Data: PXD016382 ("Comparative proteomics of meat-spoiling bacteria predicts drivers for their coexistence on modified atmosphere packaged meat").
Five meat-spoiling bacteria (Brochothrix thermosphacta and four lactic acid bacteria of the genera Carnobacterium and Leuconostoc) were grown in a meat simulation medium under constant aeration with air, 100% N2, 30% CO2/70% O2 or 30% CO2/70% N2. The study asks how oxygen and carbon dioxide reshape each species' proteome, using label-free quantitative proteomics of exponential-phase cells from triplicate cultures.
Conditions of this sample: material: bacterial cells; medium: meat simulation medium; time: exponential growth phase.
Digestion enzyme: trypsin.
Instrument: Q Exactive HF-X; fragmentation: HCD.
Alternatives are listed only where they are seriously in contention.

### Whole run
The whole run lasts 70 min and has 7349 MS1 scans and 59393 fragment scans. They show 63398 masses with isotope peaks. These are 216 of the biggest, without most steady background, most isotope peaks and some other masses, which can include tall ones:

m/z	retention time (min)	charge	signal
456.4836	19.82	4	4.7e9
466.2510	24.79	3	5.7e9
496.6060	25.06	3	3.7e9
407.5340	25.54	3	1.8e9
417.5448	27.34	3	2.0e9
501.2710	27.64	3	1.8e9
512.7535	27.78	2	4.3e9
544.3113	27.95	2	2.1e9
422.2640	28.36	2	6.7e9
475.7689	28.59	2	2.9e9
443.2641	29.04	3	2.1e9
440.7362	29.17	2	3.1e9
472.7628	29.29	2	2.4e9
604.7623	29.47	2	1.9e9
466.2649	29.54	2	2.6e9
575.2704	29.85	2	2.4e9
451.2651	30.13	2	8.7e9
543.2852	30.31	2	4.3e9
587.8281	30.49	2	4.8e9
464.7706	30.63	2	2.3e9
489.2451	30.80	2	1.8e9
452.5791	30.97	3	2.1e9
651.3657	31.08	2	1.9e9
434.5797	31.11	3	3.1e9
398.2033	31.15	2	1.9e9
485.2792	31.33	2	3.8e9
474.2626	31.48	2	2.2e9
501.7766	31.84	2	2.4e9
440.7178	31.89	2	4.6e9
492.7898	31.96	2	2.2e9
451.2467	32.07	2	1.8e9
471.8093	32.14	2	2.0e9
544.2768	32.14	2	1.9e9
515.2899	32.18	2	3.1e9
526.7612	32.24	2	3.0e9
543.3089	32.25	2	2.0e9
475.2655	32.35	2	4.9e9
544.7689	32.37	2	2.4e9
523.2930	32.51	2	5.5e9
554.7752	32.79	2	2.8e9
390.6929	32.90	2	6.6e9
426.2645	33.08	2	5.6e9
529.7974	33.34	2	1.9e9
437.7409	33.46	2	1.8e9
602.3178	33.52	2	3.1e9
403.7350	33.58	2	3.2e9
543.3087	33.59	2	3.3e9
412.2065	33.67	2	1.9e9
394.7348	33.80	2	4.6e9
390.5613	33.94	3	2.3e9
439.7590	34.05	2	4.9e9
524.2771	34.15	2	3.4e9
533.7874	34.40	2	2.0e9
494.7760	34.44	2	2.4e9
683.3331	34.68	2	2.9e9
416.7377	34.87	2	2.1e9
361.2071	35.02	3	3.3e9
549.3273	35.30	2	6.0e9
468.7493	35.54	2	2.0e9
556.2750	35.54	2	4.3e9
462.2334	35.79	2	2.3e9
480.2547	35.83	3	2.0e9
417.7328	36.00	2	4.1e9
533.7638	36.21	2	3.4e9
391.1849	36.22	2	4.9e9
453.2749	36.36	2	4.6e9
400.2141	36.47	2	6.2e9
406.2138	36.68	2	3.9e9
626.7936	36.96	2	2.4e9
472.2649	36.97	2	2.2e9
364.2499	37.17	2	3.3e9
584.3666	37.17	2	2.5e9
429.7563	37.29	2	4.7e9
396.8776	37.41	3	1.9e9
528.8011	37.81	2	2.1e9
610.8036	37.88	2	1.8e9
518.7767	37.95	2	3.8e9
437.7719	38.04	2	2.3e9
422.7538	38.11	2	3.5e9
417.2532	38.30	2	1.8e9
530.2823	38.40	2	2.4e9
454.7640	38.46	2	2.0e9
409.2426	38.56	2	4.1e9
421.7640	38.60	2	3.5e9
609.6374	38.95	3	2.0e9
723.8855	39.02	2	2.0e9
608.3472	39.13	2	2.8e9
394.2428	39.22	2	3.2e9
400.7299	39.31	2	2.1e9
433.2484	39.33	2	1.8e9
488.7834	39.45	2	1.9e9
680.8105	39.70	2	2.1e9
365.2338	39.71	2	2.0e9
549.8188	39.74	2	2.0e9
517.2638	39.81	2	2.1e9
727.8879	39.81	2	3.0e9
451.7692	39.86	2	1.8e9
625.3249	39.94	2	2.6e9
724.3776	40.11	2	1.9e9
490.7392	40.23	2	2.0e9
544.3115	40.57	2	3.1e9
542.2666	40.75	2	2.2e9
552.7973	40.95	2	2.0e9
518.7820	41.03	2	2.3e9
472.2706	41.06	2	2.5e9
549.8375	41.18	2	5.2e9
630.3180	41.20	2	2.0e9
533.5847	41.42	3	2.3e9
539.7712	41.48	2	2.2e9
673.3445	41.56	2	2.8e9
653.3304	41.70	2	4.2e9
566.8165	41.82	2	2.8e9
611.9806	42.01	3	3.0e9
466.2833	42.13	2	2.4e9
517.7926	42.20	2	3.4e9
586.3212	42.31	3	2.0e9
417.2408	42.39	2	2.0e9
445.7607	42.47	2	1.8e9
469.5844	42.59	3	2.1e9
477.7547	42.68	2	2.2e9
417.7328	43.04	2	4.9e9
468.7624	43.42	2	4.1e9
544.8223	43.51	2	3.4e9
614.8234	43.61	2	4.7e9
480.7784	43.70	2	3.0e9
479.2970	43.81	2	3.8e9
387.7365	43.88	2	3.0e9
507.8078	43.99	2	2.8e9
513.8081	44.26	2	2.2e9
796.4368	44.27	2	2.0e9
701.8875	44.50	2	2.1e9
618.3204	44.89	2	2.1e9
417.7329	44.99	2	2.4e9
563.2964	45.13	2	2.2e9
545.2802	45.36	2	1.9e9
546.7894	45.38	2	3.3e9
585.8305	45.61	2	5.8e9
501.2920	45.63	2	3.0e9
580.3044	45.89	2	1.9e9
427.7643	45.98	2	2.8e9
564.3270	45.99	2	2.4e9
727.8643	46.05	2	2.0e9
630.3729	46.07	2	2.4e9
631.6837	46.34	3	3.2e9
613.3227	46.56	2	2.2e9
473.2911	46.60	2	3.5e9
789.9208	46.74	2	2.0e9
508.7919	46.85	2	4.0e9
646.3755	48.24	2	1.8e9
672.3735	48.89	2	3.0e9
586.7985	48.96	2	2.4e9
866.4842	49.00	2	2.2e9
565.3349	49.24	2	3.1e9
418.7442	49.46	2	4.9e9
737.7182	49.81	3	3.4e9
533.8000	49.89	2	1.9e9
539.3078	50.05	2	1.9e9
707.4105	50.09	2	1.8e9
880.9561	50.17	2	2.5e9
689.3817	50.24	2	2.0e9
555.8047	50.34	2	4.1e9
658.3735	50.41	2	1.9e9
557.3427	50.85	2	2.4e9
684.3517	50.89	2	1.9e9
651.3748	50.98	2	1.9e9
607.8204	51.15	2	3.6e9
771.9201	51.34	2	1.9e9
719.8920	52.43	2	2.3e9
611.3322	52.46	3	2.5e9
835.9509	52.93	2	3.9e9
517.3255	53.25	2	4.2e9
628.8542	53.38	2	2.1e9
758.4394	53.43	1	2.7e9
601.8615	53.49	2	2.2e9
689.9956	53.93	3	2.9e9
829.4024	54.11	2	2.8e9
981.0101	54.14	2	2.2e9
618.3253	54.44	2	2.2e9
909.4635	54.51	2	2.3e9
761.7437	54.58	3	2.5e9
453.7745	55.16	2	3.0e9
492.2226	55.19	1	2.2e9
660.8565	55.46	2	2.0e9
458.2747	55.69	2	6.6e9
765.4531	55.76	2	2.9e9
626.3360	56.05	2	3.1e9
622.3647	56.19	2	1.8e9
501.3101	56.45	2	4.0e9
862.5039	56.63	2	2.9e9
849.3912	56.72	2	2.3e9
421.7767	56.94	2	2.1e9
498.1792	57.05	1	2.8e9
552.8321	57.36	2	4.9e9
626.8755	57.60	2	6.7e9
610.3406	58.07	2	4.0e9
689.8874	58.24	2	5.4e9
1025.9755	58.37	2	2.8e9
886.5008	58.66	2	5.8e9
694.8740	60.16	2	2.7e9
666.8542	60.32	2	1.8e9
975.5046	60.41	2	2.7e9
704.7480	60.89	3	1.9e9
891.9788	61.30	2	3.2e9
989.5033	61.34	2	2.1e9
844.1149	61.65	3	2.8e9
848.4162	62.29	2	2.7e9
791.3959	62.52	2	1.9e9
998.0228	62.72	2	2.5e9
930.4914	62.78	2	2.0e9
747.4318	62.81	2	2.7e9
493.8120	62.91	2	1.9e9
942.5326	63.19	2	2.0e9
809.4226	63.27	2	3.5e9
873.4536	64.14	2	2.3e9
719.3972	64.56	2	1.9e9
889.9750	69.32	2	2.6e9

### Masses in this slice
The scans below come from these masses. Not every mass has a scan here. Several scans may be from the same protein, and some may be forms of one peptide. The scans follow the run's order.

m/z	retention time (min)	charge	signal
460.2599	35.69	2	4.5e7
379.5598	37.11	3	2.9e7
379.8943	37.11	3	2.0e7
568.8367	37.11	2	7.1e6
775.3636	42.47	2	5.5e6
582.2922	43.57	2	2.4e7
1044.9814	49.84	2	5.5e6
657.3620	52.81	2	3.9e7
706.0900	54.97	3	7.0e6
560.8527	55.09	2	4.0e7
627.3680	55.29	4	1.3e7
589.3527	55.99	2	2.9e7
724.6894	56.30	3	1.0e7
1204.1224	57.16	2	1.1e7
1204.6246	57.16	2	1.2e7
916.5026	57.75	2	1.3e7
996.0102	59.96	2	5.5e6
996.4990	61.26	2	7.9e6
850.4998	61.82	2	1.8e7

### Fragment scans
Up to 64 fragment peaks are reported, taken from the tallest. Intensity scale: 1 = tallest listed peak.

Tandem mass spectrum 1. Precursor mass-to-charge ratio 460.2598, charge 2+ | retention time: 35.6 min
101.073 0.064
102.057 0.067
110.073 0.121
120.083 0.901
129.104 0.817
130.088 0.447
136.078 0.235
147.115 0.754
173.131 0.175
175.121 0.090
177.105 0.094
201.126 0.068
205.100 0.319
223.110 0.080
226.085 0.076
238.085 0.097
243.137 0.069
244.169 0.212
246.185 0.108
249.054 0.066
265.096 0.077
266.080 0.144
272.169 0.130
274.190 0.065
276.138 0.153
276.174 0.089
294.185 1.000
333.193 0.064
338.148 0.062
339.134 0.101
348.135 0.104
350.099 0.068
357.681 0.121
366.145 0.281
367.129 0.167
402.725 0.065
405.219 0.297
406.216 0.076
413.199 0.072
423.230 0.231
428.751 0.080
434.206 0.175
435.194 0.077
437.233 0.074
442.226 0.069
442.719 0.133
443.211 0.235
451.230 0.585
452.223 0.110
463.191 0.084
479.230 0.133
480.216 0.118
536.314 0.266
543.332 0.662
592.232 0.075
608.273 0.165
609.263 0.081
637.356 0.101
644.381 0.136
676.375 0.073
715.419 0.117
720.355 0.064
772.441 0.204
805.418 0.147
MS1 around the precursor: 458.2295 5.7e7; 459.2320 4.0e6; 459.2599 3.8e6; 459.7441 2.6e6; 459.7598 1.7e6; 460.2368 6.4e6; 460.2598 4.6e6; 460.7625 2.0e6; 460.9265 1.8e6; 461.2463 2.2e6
Labelled peaks:
ion	m/z
F immonium	120.083
y1	175.121
a2	177.105
b2	205.100
y5²⁺	272.169
b3	276.138
y3	333.193
y5	543.332
y6	644.381
y7	715.419
y8	772.441
Candidate: FGATPISAR
Estimated confidence: 99%
Protein: 2-succinyl-5-enolpyruvyl-6-hydroxy-3-cyclohexene-1-carboxylate synthase (menD, A0A9Q3XTB0)

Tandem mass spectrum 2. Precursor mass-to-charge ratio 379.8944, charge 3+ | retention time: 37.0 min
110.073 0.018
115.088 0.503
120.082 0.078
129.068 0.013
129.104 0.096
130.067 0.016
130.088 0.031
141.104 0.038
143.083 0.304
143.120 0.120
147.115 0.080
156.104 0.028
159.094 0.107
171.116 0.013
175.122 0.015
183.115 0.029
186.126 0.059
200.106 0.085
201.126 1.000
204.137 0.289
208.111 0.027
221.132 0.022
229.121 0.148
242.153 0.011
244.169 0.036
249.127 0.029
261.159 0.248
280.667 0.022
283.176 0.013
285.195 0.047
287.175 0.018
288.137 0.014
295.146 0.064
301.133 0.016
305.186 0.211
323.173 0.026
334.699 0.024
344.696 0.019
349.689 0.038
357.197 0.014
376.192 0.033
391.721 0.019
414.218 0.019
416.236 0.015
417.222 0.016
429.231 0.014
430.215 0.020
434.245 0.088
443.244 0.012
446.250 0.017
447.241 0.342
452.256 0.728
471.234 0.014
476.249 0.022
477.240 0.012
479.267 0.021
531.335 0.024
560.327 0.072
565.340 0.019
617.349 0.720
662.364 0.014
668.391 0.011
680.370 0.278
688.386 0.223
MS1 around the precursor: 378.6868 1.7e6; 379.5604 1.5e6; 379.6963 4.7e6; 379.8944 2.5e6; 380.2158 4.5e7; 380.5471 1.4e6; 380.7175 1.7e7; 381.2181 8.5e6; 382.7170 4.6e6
Labelled peaks:
ion	m/z
H immonium	110.073
y1-H2O	129.104
y1-NH3	130.088
y1	147.115
y2	244.169
y4	446.250
b4	479.267
Candidate: LVHEIVMAPK isolated at M+1
Estimated confidence: 40%
Protein: 2-succinyl-5-enolpyruvyl-6-hydroxy-3-cyclohexene-1-carboxylate synthase (menD, A0A9Q3XTB0), if the peptide is right

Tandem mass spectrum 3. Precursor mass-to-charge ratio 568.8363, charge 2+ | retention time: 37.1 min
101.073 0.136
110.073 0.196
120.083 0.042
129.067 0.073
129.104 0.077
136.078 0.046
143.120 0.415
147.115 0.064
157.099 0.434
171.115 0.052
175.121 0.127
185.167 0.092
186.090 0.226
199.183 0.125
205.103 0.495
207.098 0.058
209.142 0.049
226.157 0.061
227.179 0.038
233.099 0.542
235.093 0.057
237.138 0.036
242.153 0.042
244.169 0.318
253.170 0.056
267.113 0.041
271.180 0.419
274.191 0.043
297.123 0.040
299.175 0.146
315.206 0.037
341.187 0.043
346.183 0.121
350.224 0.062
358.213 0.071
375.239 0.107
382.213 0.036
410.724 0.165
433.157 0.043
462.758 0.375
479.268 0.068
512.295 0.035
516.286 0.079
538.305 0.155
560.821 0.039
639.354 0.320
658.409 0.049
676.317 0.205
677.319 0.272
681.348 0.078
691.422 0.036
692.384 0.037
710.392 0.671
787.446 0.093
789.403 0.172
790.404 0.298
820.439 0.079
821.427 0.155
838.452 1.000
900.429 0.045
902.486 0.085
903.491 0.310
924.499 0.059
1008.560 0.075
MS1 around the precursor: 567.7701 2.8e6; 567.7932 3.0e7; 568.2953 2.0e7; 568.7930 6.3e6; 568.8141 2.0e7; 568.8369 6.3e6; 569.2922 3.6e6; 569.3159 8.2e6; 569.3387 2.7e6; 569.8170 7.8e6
Labelled peaks:
ion	m/z
H immonium	110.073
y1-H2O	129.104
y1	147.115
a2	185.167
y2-H2O	226.157
y2	244.169
y3	315.206
b3	350.224
y8²⁺	462.758
b4	479.268
y9²⁺	512.295
y6	658.409
b6	691.422
y7	787.446
y8	924.499
Candidate: LVHEIVMAPK
Estimated confidence: 90%
Protein: 2-succinyl-5-enolpyruvyl-6-hydroxy-3-cyclohexene-1-carboxylate synthase (menD, A0A9Q3XTB0)
Probably mixed in: GAGIQATYTVR, 2+, precursor 568.81. Ions: b2 129.067, y1 175.121, b3 186.090, y2 274.191, b4 299.175, y3 375.239, y4 538.305, y5 639.354, y6 710.392, y7 838.452, y9 1008.560

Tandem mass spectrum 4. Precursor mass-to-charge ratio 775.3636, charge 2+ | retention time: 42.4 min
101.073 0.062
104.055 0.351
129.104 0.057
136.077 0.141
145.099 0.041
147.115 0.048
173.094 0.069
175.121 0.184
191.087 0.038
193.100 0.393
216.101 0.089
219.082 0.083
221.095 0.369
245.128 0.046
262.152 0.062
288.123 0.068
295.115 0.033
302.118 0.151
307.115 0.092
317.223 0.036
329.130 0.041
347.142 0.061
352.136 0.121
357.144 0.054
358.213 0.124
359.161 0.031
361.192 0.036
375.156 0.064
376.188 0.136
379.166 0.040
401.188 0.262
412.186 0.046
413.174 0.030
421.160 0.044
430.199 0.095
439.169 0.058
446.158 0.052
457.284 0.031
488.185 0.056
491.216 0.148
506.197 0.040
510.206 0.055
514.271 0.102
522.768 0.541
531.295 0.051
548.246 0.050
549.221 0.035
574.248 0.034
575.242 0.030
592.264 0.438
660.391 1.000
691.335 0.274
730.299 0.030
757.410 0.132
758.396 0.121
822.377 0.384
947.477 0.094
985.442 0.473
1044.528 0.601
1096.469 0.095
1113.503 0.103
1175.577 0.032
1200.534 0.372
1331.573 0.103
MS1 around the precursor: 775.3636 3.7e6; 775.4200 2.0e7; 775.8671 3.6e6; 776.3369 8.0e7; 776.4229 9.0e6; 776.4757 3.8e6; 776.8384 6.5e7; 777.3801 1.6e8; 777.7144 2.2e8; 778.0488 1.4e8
Labelled peaks:
ion	m/z
Q immonium	101.073
M immonium	104.055
a2	145.099
b2	173.094
y1	175.121
y2-NH3	245.128
y2	262.152
b3	288.123
b4-H2O	357.144
b4	375.156
b5-H2O	488.185
b5	506.197
y9²⁺	522.768
y8	947.477
y9	1044.528
y10	1175.577
Candidate: TADSMPPMQLSESR
Estimated confidence: 99%
Protein: 2-succinyl-5-enolpyruvyl-6-hydroxy-3-cyclohexene-1-carboxylate synthase (menD, A0A9Q3XTB0)
Probably mixed in: GYMSQYMVTDNDK, 2+, precursor 776.34. Ions: y1 147.115, b2 221.095, b3 352.136, y3 376.188, b4 439.169, y4 491.216, y5 592.264, y6 691.335, b6 730.299, y7 822.377, y8 985.442, y9 1113.503, y10 1200.534, y11 1331.573

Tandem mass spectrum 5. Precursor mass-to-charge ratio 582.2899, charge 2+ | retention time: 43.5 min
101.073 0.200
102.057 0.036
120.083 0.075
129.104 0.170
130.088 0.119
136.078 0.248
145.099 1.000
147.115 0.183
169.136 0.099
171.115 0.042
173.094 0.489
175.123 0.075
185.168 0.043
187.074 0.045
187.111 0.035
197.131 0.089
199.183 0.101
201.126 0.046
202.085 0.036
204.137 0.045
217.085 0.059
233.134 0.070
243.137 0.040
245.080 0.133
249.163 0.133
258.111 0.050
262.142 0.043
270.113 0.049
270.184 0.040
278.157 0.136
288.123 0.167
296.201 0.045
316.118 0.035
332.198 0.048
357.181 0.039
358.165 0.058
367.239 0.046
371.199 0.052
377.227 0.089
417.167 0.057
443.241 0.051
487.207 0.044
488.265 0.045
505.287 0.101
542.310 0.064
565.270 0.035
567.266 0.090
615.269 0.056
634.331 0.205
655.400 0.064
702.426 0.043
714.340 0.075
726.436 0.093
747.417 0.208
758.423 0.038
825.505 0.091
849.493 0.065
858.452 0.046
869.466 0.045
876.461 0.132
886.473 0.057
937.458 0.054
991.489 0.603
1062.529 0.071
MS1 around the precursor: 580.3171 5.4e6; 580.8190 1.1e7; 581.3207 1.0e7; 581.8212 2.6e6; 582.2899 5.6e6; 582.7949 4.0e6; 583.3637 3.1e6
Labelled peaks:
ion	m/z
Q immonium	101.073
E immonium	102.057
y1-H2O	129.104
y1-NH3	130.088
a2	145.099
y1	147.115
b2	173.094
internal AD	187.074
internal DE-CO	217.085
internal EL	243.137
internal DE	245.080
internal EQ	258.111
b3-H2O	270.113
y2	278.157
b3	288.123
internal ADE	316.118
internal EQV	357.181
internal DEL	358.165
internal LEQ	371.199
y3	377.227
b4	417.167
internal DELE	487.207
y4-NH3	488.265
y4	505.287
y5	634.331
y6	747.417
y7-H2O	858.452
y7	876.461
y8	991.489
y9	1062.529
Candidate: TADELEQVMK
Estimated confidence: 99%
Protein: 2-succinyl-5-enolpyruvyl-6-hydroxy-3-cyclohexene-1-carboxylate synthase (menD, A0A9Q3XTB0)

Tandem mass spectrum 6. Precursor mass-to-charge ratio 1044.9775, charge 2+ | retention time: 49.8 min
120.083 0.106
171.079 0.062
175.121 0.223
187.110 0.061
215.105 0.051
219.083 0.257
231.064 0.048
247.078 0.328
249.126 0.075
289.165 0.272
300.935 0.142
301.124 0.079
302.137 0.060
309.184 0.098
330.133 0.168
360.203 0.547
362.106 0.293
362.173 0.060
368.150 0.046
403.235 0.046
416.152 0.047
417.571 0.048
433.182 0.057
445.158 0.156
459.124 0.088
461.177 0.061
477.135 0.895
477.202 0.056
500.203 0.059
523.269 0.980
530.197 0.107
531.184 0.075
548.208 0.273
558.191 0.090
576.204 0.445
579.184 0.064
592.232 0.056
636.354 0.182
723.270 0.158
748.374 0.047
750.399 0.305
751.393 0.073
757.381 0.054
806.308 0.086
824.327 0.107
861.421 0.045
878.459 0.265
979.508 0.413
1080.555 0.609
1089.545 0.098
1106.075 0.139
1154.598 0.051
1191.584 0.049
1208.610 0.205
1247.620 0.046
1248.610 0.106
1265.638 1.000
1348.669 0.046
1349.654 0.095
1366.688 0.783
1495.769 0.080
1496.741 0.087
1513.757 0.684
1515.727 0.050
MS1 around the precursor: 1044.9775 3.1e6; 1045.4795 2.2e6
Labelled peaks:
ion	m/z
F immonium	120.083
y1	175.121
internal DV-CO	187.110
internal DV	215.105
a2	219.083
internal DD	231.064
b2	247.078
internal FT	249.126
y2	289.165
internal DDV	330.133
y3	360.203
b3	362.106
internal DVF	362.173
b4-H2O	459.124
internal MDDV	461.177
b4	477.135
internal DDVF	477.202
y4	523.269
a5	548.208
b5-H2O	558.191
b5	576.204
y5	636.354
b6	723.270
y13-H2O²⁺	748.374
y6	750.399
y13²⁺	757.381
b7-H2O	806.308
b7	824.327
y7	878.459
y8	979.508
y9	1080.555
y10-NH3	1191.584
y10	1208.610
y11-H2O	1247.620
y11-NH3	1248.610
y11	1265.638
y12-H2O	1348.669
y12-NH3	1349.654
y12	1366.688
y13-NH3	1496.741
y13	1513.757
Candidate: DMDDVFTGQTTQNIYANR
Estimated confidence: 99%
Protein: 2-succinyl-5-enolpyruvyl-6-hydroxy-3-cyclohexene-1-carboxylate synthase (menD, A0A9Q3XTB0)

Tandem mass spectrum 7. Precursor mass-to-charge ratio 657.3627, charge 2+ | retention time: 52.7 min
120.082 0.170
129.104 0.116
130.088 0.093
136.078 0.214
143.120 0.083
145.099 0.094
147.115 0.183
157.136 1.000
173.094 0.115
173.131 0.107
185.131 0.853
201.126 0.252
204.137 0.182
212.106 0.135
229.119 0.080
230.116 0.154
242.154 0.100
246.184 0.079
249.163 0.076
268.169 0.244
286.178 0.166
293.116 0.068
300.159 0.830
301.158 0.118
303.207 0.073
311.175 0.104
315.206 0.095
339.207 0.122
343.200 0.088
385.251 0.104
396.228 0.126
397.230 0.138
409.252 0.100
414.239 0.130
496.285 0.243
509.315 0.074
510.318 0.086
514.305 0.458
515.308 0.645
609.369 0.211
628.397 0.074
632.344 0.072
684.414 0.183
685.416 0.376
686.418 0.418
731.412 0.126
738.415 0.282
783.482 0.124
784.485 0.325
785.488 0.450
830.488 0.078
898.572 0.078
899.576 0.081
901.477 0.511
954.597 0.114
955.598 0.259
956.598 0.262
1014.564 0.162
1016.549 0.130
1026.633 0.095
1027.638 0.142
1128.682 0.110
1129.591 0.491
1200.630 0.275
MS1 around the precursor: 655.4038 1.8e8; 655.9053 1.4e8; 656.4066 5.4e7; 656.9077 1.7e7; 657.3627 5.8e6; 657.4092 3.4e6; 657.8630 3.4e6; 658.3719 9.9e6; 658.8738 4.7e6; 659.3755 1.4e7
Labelled peaks:
ion	m/z
y1-H2O	129.104
y1-NH3	130.088
Y immonium	136.078
y1	147.115
a2	157.136
internal LS-CO	173.131
b2	185.131
internal LS	201.126
internal DL	229.119
y2	246.184
internal YE	293.116
b3	300.159
y3	409.252
y4	496.285
y5	609.369
y6	738.415
y7	901.477
y8	1014.564
y9	1129.591
y10	1200.630
Candidate: IADLYELSYVK
Estimated confidence: 99%
Protein: 2-succinyl-5-enolpyruvyl-6-hydroxy-3-cyclohexene-1-carboxylate synthase (menD, A0A9Q3XTB0)

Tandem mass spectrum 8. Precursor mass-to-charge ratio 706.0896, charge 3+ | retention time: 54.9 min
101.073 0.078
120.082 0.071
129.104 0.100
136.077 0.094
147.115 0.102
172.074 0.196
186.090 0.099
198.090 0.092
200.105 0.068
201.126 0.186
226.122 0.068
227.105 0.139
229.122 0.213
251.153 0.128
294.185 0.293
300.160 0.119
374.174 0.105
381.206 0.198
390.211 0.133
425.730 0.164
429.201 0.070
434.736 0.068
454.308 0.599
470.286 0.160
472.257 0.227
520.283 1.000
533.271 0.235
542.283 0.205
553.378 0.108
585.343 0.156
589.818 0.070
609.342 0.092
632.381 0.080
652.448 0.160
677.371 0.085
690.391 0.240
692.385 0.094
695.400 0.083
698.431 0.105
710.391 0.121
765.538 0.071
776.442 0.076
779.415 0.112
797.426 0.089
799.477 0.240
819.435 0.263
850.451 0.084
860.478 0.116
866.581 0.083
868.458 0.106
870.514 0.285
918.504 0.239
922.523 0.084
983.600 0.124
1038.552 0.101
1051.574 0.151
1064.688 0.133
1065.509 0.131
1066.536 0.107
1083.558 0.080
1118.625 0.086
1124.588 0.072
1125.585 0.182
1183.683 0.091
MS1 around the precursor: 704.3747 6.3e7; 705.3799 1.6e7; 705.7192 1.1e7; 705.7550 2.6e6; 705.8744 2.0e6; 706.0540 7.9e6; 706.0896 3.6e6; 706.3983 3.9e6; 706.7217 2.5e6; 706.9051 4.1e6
Labelled peaks:
ion	m/z
Q immonium	101.073
y1-H2O	129.104
y1	147.115
y4	454.308
b4	470.286
y5	553.378
y6	652.448
b6	695.400
y7	765.538
y8	866.581
b8	922.523
b9	1051.574
y10	1064.688
Candidate: KPLMPQLNEPTTIVVPPLK isolated at M+1
Estimated confidence: 99%
Protein: 2-succinyl-5-enolpyruvyl-6-hydroxy-3-cyclohexene-1-carboxylate synthase (menD, A0A9Q3XTB0)

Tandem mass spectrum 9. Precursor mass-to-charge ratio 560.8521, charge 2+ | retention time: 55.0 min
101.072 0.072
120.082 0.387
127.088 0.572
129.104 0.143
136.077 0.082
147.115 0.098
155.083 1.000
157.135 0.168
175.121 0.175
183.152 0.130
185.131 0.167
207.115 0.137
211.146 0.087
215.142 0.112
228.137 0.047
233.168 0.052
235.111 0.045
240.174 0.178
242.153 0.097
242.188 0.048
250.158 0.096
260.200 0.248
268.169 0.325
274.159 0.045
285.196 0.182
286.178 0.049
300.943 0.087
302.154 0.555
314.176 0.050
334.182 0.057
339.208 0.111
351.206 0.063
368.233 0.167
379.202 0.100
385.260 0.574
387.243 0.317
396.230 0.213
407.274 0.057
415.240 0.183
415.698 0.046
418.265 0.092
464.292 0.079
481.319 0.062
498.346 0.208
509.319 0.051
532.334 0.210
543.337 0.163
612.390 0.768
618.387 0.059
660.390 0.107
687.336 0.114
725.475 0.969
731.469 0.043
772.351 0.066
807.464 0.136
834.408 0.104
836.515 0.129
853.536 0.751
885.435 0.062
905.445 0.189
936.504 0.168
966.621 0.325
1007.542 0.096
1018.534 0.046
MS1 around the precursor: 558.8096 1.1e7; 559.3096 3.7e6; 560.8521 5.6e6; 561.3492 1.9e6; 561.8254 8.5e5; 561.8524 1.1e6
Labelled peaks:
ion	m/z
Q immonium	101.072
a2	127.088
b2	155.083
y1	175.121
internal PL-CO	183.152
internal PL	211.146
internal IN	228.137
a3	240.174
internal LQ	242.153
b3-H2O	250.158
b3	268.169
internal PLQ	339.208
y3-NH3	368.233
b4-NH3	379.202
y3	385.260
b4	396.230
y4-NH3	481.319
y4	498.346
b5	509.319
y5	612.390
y6	725.475
y7-NH3	836.515
y7	853.536
y8	966.621
Candidate: GPLQINLPLR
Estimated confidence: 99%
Protein: 2-succinyl-5-enolpyruvyl-6-hydroxy-3-cyclohexene-1-carboxylate synthase (menD, A0A9Q3XTB0)

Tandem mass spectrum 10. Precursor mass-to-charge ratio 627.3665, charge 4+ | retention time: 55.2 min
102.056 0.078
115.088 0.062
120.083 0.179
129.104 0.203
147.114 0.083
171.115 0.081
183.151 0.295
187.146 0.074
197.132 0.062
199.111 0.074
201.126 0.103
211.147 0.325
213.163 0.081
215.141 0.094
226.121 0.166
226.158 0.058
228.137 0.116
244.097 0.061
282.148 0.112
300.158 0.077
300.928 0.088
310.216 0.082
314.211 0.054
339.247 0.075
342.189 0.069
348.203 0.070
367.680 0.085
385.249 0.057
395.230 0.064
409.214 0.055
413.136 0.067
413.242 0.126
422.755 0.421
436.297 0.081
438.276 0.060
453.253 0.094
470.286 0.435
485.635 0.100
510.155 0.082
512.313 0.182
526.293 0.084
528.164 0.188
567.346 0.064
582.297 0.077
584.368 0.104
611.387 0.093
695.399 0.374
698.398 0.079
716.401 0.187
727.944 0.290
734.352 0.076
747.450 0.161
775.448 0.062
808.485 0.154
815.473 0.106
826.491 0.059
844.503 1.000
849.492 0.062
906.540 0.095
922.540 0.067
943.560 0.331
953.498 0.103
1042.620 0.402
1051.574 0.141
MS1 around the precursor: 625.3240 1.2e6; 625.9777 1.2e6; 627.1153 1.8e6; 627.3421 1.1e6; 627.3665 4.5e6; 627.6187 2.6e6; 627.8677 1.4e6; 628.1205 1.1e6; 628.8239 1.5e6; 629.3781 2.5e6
Labelled peaks:
ion	m/z
E immonium	102.056
F immonium	120.083
y1-H2O	129.104
y1	147.114
internal PT-CO	171.115
internal PL-CO	183.151
internal TI-CO	187.146
internal VP	197.132
internal PT	199.111
internal PL	211.147
internal IV	213.163
internal TI	215.141
internal PQ	226.121
b2	226.158
internal LN	228.137
internal NE	244.097
internal PTT-H2O	282.148
internal PTT	300.158
internal TIV	314.211
b3	339.247
internal PLM	342.189
b6²⁺	348.203
y3	409.214
internal PTTI	413.242
y7²⁺	422.755
internal PPLK	436.297
internal PQLN	453.253
b4	470.286
y13³⁺	485.635
internal PTTIV	512.313
b9²⁺	526.293
b5	567.346
internal PQLNE	582.297
internal PTTIVV	611.387
b6	695.399
internal PPLKFD	698.398
y13²⁺	727.944
y6	747.450
b7	808.485
y7-H2O	826.491
y7	844.503
y15²⁺	849.492
b9	1051.574
Candidate: KPLMPQLNEPTTIVVPPLKFDK isolated at M+1
Estimated confidence: 99%
Protein: 2-succinyl-5-enolpyruvyl-6-hydroxy-3-cyclohexene-1-carboxylate synthase (menD, A0A9Q3XTB0)

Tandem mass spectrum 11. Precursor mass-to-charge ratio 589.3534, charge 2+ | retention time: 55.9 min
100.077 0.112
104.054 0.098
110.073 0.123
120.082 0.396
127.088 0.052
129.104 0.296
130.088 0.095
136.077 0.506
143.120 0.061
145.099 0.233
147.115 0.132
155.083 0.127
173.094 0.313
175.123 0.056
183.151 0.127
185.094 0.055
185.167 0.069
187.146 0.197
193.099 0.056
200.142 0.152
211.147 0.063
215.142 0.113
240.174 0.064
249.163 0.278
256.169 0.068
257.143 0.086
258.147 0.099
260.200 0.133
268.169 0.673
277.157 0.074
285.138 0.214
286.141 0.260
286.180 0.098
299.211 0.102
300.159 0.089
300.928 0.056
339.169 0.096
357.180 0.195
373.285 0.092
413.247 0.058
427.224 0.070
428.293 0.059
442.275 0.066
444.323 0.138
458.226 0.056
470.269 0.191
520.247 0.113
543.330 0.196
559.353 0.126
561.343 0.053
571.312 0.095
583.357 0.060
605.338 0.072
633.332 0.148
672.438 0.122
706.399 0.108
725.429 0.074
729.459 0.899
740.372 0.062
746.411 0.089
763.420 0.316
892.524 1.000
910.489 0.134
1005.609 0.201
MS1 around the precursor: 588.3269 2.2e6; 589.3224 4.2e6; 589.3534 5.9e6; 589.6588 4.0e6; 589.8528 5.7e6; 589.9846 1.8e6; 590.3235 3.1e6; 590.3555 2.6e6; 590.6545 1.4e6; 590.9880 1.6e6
Labelled peaks:
ion	m/z
y1-H2O	129.104
y1-NH3	130.088
Y immonium	136.077
a2	145.099
y1	147.115
b2-H2O	155.083
b2	173.094
internal TI-CO	187.146
internal TI	215.142
internal IY-CO	249.163
y2	260.200
b3-H2O	268.169
internal IY	277.157
internal GID	286.141
b3	286.180
internal IDA	300.159
internal GIDA	357.180
y3	373.285
internal IDAL	413.247
y4	444.323
y5	559.353
y6	672.438
y7	729.459
y8	892.524
y9	1005.609
Candidate: ATIYGIDALIK
Estimated confidence: 99%
Protein: 2-succinyl-5-enolpyruvyl-6-hydroxy-3-cyclohexene-1-carboxylate synthase (menD, A0A9Q3XTB0)

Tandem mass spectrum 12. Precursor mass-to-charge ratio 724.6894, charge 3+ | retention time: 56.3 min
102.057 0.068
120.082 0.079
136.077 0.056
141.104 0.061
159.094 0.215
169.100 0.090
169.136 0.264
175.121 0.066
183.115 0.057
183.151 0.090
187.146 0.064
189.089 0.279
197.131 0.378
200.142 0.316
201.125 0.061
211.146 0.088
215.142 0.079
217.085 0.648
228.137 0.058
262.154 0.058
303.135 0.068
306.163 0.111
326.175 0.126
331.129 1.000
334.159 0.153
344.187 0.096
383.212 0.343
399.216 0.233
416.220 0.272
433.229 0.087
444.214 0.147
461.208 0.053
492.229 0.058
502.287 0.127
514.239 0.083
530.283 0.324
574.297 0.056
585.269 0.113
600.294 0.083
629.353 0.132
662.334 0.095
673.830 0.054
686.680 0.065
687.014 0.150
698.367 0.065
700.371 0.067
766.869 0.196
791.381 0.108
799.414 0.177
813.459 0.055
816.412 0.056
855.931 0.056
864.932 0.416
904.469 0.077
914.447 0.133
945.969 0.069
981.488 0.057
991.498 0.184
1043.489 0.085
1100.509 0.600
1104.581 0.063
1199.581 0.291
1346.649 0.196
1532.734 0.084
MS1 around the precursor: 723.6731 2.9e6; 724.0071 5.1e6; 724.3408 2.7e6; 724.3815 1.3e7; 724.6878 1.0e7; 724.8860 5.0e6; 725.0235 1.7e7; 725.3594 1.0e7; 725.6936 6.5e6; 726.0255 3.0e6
Labelled peaks:
ion	m/z
E immonium	102.057
F immonium	120.082
W immonium	159.094
internal PV-CO	169.136
y1	175.121
internal IP-CO	183.151
a2	189.089
internal PV	197.131
internal NI-CO	200.142
internal IP	211.146
b2	217.085
internal NI	228.137
y2	262.154
a3	303.135
internal WF-CO	306.163
b3	331.129
internal WF	334.159
internal PVW	383.212
y3	399.216
a4	416.220
internal VWF	433.229
b4	444.214
y4	514.239
internal PVWF	530.283
y11²⁺	600.294
internal PVWFV	629.353
y12²⁺	673.830
y6	698.367
y13²⁺	766.869
y7	799.414
y14²⁺	816.412
y15-H2O²⁺	855.931
y15²⁺	864.932
y8	914.447
y9	1043.489
y10	1100.509
y11	1199.581
y12	1346.649
y13	1532.734
Candidate: SENIPVWFVGEDTLADHSR
Estimated confidence: 90%
Protein: 2-succinyl-5-enolpyruvyl-6-hydroxy-3-cyclohexene-1-carboxylate synthase (menD, A0A9Q3XTB0)
Probably mixed in: ITELSLEAVMGER, 2+, precursor 724.39. Ions: b2 215.142, b3 344.187, y4 492.229, y6 662.334, y7 791.381, y8 904.469, y9 991.498, y10 1104.581

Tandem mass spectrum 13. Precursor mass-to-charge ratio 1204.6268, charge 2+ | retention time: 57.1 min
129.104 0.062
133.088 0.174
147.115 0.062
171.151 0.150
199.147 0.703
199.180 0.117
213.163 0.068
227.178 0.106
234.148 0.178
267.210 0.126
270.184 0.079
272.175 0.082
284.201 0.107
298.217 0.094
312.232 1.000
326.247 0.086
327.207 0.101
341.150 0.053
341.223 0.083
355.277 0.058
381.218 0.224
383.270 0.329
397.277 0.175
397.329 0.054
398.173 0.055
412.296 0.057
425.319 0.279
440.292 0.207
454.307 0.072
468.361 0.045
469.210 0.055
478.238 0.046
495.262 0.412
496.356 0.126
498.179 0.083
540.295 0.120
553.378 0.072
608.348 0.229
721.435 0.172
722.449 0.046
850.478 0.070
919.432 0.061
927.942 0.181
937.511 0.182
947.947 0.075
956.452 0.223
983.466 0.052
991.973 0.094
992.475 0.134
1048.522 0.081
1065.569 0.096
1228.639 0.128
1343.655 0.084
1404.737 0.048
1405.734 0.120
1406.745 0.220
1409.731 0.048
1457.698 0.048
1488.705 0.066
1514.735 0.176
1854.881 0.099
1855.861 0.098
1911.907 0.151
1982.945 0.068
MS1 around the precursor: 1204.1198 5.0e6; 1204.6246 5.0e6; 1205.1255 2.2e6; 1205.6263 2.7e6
Labelled peaks:
ion	m/z
y1-H2O	129.104
y1	147.115
a2	171.151
b2	199.147
internal VI	213.163
internal II	227.178
y2	234.148
internal IIA	298.217
b3	312.232
internal VII	326.247
internal PNE	341.150
internal LLN	341.223
y3	381.218
internal GPNE	398.173
b4	425.319
a5	468.361
y4-NH3	478.238
y4	495.262
b5	496.356
b6	553.378
y5	608.348
y6	721.435
y7	850.478
y16-NH3²⁺	919.432
y16²⁺	927.942
y8	937.511
y17-NH3²⁺	947.947
y17²⁺	956.452
y18-NH3²⁺	983.466
y18²⁺	991.973
y18²⁺+i	992.475
y19²⁺	1048.522
y9	1065.569
y10	1228.639
y11	1343.655
y12	1457.698
y13	1514.735
y16	1854.881
y17	1911.907
y18	1982.945
Candidate: VVIIAGPNEGNDYQSELLNFSK isolated at M+1
Estimated confidence: 99%
Protein: 2-succinyl-5-enolpyruvyl-6-hydroxy-3-cyclohexene-1-carboxylate synthase (menD, A0A9Q3XTB0)

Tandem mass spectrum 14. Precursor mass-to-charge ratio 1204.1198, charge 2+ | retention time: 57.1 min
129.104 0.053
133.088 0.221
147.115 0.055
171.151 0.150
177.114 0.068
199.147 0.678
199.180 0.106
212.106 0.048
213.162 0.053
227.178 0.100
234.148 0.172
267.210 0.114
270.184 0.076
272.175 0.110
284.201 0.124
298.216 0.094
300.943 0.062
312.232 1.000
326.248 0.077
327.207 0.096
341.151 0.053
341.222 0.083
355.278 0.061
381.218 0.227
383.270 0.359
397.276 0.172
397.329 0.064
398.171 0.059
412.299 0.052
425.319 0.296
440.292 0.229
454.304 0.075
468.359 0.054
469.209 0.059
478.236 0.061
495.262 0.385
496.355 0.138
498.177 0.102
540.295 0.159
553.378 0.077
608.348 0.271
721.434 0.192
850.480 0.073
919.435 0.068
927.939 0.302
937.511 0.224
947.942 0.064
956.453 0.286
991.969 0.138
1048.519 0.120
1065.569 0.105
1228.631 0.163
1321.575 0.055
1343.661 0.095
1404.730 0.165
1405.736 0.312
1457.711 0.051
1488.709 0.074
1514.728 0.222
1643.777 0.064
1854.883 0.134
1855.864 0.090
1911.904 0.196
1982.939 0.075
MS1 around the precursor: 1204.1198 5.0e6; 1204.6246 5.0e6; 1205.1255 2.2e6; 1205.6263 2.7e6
Labelled peaks:
ion	m/z
y1-H2O	129.104
y1	147.115
a2	171.151
b2	199.147
internal PN	212.106
internal VI	213.162
internal II	227.178
y2	234.148
internal IIA	298.216
b3	312.232
internal VII	326.248
internal PNE	341.151
internal LLN	341.222
y3	381.218
internal GPNE	398.171
b4	425.319
a5	468.359
y4-NH3	478.236
y4	495.262
b5	496.355
b6	553.378
y5	608.348
y6	721.434
y7	850.480
y16-NH3²⁺	919.435
y16²⁺	927.939
y8	937.511
y17-NH3²⁺	947.942
y17²⁺	956.453
y18²⁺	991.969
y19²⁺	1048.519
y9	1065.569
y10	1228.631
y11	1343.661
y12	1457.711
y13	1514.728
y14	1643.777
y16	1854.883
y17	1911.904
y18	1982.939
Candidate: VVIIAGPNEGNDYQSELLNFSK
Estimated confidence: 90%
Protein: 2-succinyl-5-enolpyruvyl-6-hydroxy-3-cyclohexene-1-carboxylate synthase (menD, A0A9Q3XTB0)

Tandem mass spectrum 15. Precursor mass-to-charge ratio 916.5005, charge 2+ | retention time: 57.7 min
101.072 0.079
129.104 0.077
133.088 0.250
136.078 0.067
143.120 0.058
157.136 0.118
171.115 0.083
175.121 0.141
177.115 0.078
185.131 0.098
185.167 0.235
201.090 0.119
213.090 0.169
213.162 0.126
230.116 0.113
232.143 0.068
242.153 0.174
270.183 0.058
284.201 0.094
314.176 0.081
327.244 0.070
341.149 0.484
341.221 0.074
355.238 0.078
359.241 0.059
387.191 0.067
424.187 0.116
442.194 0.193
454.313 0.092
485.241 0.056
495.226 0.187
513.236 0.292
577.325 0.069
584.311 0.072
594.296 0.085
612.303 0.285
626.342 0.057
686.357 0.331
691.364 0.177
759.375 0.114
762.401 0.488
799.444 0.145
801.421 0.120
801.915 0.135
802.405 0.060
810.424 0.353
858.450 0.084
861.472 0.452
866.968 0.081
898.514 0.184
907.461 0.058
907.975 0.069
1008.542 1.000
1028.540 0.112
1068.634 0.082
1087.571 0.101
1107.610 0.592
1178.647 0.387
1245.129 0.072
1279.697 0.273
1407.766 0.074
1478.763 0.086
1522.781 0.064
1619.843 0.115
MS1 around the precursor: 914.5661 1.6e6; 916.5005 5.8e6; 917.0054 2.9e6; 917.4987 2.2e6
Labelled peaks:
ion	m/z
Q immonium	101.072
internal AV-CO	143.120
internal AI-CO	157.136
internal AV	171.115
y1	175.121
internal AI	185.131
a2	185.167
internal PD	213.090
b2	213.162
internal QT	230.116
internal PDQ	341.149
y3	359.241
internal PDQTA	513.236
y5	577.325
internal PDQTAV	612.303
y6	691.364
y7	762.401
y15-H2O²⁺	801.421
y15-NH3²⁺	801.915
y15²⁺	810.424
y16-NH3²⁺	858.450
y8	861.472
y16²⁺	866.968
y9	1008.542
y10	1107.610
y11	1178.647
y12	1279.697
y13	1407.766
y14	1522.781
y15	1619.843
Candidate: VLPDQTAVFVANSMAIR
Estimated confidence: 99%
Protein: 2-succinyl-5-enolpyruvyl-6-hydroxy-3-cyclohexene-1-carboxylate synthase (menD, A0A9Q3XTB0)

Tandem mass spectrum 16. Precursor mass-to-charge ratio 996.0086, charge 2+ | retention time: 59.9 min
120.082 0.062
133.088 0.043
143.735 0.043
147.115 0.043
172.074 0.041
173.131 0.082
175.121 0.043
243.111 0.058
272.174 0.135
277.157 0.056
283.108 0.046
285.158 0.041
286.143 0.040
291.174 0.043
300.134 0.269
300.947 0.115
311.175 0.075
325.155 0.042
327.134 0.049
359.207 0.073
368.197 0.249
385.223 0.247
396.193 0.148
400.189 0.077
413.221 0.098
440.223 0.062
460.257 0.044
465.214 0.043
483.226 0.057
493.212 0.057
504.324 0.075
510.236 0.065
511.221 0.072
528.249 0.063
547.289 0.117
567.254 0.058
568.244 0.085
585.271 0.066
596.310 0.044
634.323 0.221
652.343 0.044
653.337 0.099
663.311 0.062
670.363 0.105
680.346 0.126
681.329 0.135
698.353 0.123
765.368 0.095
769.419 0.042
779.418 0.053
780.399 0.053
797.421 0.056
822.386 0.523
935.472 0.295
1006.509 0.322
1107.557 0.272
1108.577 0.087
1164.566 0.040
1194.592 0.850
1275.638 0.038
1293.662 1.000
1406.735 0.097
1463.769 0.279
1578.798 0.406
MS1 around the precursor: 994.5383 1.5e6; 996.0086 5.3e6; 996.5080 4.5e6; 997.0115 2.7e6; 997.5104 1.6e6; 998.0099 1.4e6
Labelled peaks:
ion	m/z
internal NG	172.074
y1	175.121
b3	243.111
y2	272.174
b4-NH3	283.108
internal NGI	285.158
internal GID	286.143
b4	300.134
y3	359.207
a5	385.223
b5-NH3	396.193
internal NGID	400.189
b5	413.221
y4	460.257
b6-H2O	510.236
b6-NH3	511.221
b6	528.249
y5	547.289
b7-H2O	567.254
b7-NH3	568.244
b7	585.271
y6	634.323
a8	670.363
b8-H2O	680.346
b8-NH3	681.329
b8	698.353
y7	765.368
b9-H2O	779.418
b9-NH3	780.399
b9	797.421
y8	822.386
y9	935.472
y10	1006.509
y11	1107.557
y12	1194.592
y13	1293.662
y14	1406.735
y15	1463.769
y16	1578.798
Candidate: GANGIDGIVSTALGMSSTSPR
Estimated confidence: 99%
Protein: 2-succinyl-5-enolpyruvyl-6-hydroxy-3-cyclohexene-1-carboxylate synthase (menD, A0A9Q3XTB0)

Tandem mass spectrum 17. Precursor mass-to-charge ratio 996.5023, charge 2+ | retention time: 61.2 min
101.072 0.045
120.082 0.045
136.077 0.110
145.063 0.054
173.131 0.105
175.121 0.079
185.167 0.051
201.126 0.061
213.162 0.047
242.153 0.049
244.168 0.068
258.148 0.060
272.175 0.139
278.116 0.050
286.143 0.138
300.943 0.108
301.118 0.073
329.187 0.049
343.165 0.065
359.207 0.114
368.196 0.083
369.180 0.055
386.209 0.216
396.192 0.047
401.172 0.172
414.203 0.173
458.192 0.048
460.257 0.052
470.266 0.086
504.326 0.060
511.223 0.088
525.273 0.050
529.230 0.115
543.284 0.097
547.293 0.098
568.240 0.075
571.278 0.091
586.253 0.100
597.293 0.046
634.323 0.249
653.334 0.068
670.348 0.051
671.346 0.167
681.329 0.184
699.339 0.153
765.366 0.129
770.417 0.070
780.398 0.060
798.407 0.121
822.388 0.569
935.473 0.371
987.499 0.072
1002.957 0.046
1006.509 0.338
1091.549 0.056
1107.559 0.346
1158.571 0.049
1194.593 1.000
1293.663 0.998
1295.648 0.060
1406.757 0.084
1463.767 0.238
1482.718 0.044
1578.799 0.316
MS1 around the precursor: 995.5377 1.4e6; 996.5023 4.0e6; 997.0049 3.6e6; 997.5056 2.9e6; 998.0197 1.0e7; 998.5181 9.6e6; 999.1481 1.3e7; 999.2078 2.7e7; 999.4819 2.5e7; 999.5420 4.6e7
Compared with scan 16, the neutral mass is about 0.99 Da heavier. Shared peaks include that scan's y9, y10, y11, y12, y13, y14, y15 and y16. Moved by the same mass: scan 16's b4 to 301.118, b5 to 414.203, b6 to 529.230, b7 to 586.253, b8 to 699.339.
Labelled peaks:
ion	m/z
a2	101.072
y1	175.121
internal IV-CO	185.167
internal IV	213.162
internal ALG	242.153
y2	272.175
internal N[Deamidated]GI	286.143
b4	301.118
internal GIDG	343.165
y3	359.207
a5	386.209
b5-H2O	396.192
internal N[Deamidated]GID	401.172
b5	414.203
y4	460.257
b6-H2O	511.223
b6	529.230
y5	547.293
b7-H2O	568.240
b7	586.253
y6	634.323
a8	671.346
b8-H2O	681.329
b8	699.339
y7	765.366
a9	770.417
b9-H2O	780.398
b9	798.407
y8	822.388
y9	935.473
precursor-H2O²⁺	987.499
y10	1006.509
y11	1107.559
y12	1194.593
y13	1293.663
y14	1406.757
y15	1463.767
y16	1578.799
Candidate: GAN[Deamidated]GIDGIVSTALGMSSTSPR
Estimated confidence: 95%
Protein: 2-succinyl-5-enolpyruvyl-6-hydroxy-3-cyclohexene-1-carboxylate synthase (menD, A0A9Q3XTB0)

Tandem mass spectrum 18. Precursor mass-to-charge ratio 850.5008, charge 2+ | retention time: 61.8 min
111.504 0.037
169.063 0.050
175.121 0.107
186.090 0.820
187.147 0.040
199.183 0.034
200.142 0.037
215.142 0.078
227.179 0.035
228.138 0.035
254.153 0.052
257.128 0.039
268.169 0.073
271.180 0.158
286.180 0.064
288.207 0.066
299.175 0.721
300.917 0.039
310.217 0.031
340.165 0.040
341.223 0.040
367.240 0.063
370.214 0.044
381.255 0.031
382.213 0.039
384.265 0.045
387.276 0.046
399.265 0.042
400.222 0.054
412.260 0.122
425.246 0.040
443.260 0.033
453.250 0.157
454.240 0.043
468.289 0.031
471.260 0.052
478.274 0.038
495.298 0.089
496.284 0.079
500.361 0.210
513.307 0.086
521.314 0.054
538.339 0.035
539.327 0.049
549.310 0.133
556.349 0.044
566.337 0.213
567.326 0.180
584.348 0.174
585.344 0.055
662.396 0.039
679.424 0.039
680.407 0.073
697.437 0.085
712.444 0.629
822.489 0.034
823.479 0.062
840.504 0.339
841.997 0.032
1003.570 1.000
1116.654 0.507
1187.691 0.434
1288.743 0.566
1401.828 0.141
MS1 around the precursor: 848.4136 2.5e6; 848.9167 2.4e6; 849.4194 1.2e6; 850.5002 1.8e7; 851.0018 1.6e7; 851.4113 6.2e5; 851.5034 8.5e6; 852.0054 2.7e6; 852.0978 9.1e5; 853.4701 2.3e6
Labelled peaks:
ion	m/z
b2-NH3	169.063
y1	175.121
b2	186.090
internal LT-CO	187.147
internal IL-CO	199.183
internal NI-CO	200.142
internal LT	215.142
internal IL	227.179
internal NI	228.138
internal LTA-H2O	268.169
a3	271.180
internal LTA	286.180
y2	288.207
b3	299.175
internal NIL	341.223
a4	384.265
y3	387.276
internal ILTA	399.265
b4	412.260
internal PDLV	425.246
b5-H2O	495.298
b5-NH3	496.284
y4	500.361
b5	513.307
a6	556.349
b6-H2O	566.337
b6-NH3	567.326
b6	584.348
y10-H2O²⁺	585.344
b7-H2O	679.424
b7-NH3	680.407
b7	697.437
y6	712.444
y7-H2O	822.489
y7-NH3	823.479
y7	840.504
y8	1003.570
y9	1116.654
y10	1187.691
y11	1288.743
y12	1401.828
Candidate: ANILTAIYQPDLVIR
Estimated confidence: 99%
Protein: 2-succinyl-5-enolpyruvyl-6-hydroxy-3-cyclohexene-1-carboxylate synthase (menD, A0A9Q3XTB0)

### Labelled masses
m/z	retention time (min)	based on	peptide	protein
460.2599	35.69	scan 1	FGATPISAR	menD
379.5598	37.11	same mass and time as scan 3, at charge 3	LVHEIVMAPK	menD
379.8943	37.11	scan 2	LVHEIVMAPK isolated at M+1 (only a guess)	menD, if the peptide is right
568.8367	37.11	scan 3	LVHEIVMAPK	menD
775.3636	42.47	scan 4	TADSMPPMQLSESR	menD
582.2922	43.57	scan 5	TADELEQVMK	menD
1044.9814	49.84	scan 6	DMDDVFTGQTTQNIYANR	menD
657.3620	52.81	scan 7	IADLYELSYVK	menD
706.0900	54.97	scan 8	KPLMPQLNEPTTIVVPPLK isolated at M+1	menD
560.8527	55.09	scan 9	GPLQINLPLR	menD
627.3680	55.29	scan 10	KPLMPQLNEPTTIVVPPLKFDK isolated at M+1	menD
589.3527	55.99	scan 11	ATIYGIDALIK	menD
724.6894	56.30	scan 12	SENIPVWFVGEDTLADHSR	menD
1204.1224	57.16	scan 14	VVIIAGPNEGNDYQSELLNFSK	menD
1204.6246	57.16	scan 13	VVIIAGPNEGNDYQSELLNFSK isolated at M+1	menD
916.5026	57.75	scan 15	VLPDQTAVFVANSMAIR	menD
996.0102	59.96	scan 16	GANGIDGIVSTALGMSSTSPR	menD
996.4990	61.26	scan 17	GAN[Deamidated]GIDGIVSTALGMSSTSPR	menD
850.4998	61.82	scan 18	ANILTAIYQPDLVIR	menD

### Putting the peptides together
- Scans 1, 3, 4, 5, 6, 7, 8, 9, 10, 11, 12, 13, 14, 15, 16, 17 and 18: 15 peptides of 2-succinyl-5-enolpyruvyl-6-hydroxy-3-cyclohexene-1-carboxylate synthase (menD, A0A9Q3XTB0). These scans cover residues 159-236, 254-288, 295-313, 365-420, 488-498 and 501-510 of its 542 residues. Scan 2 may belong here too.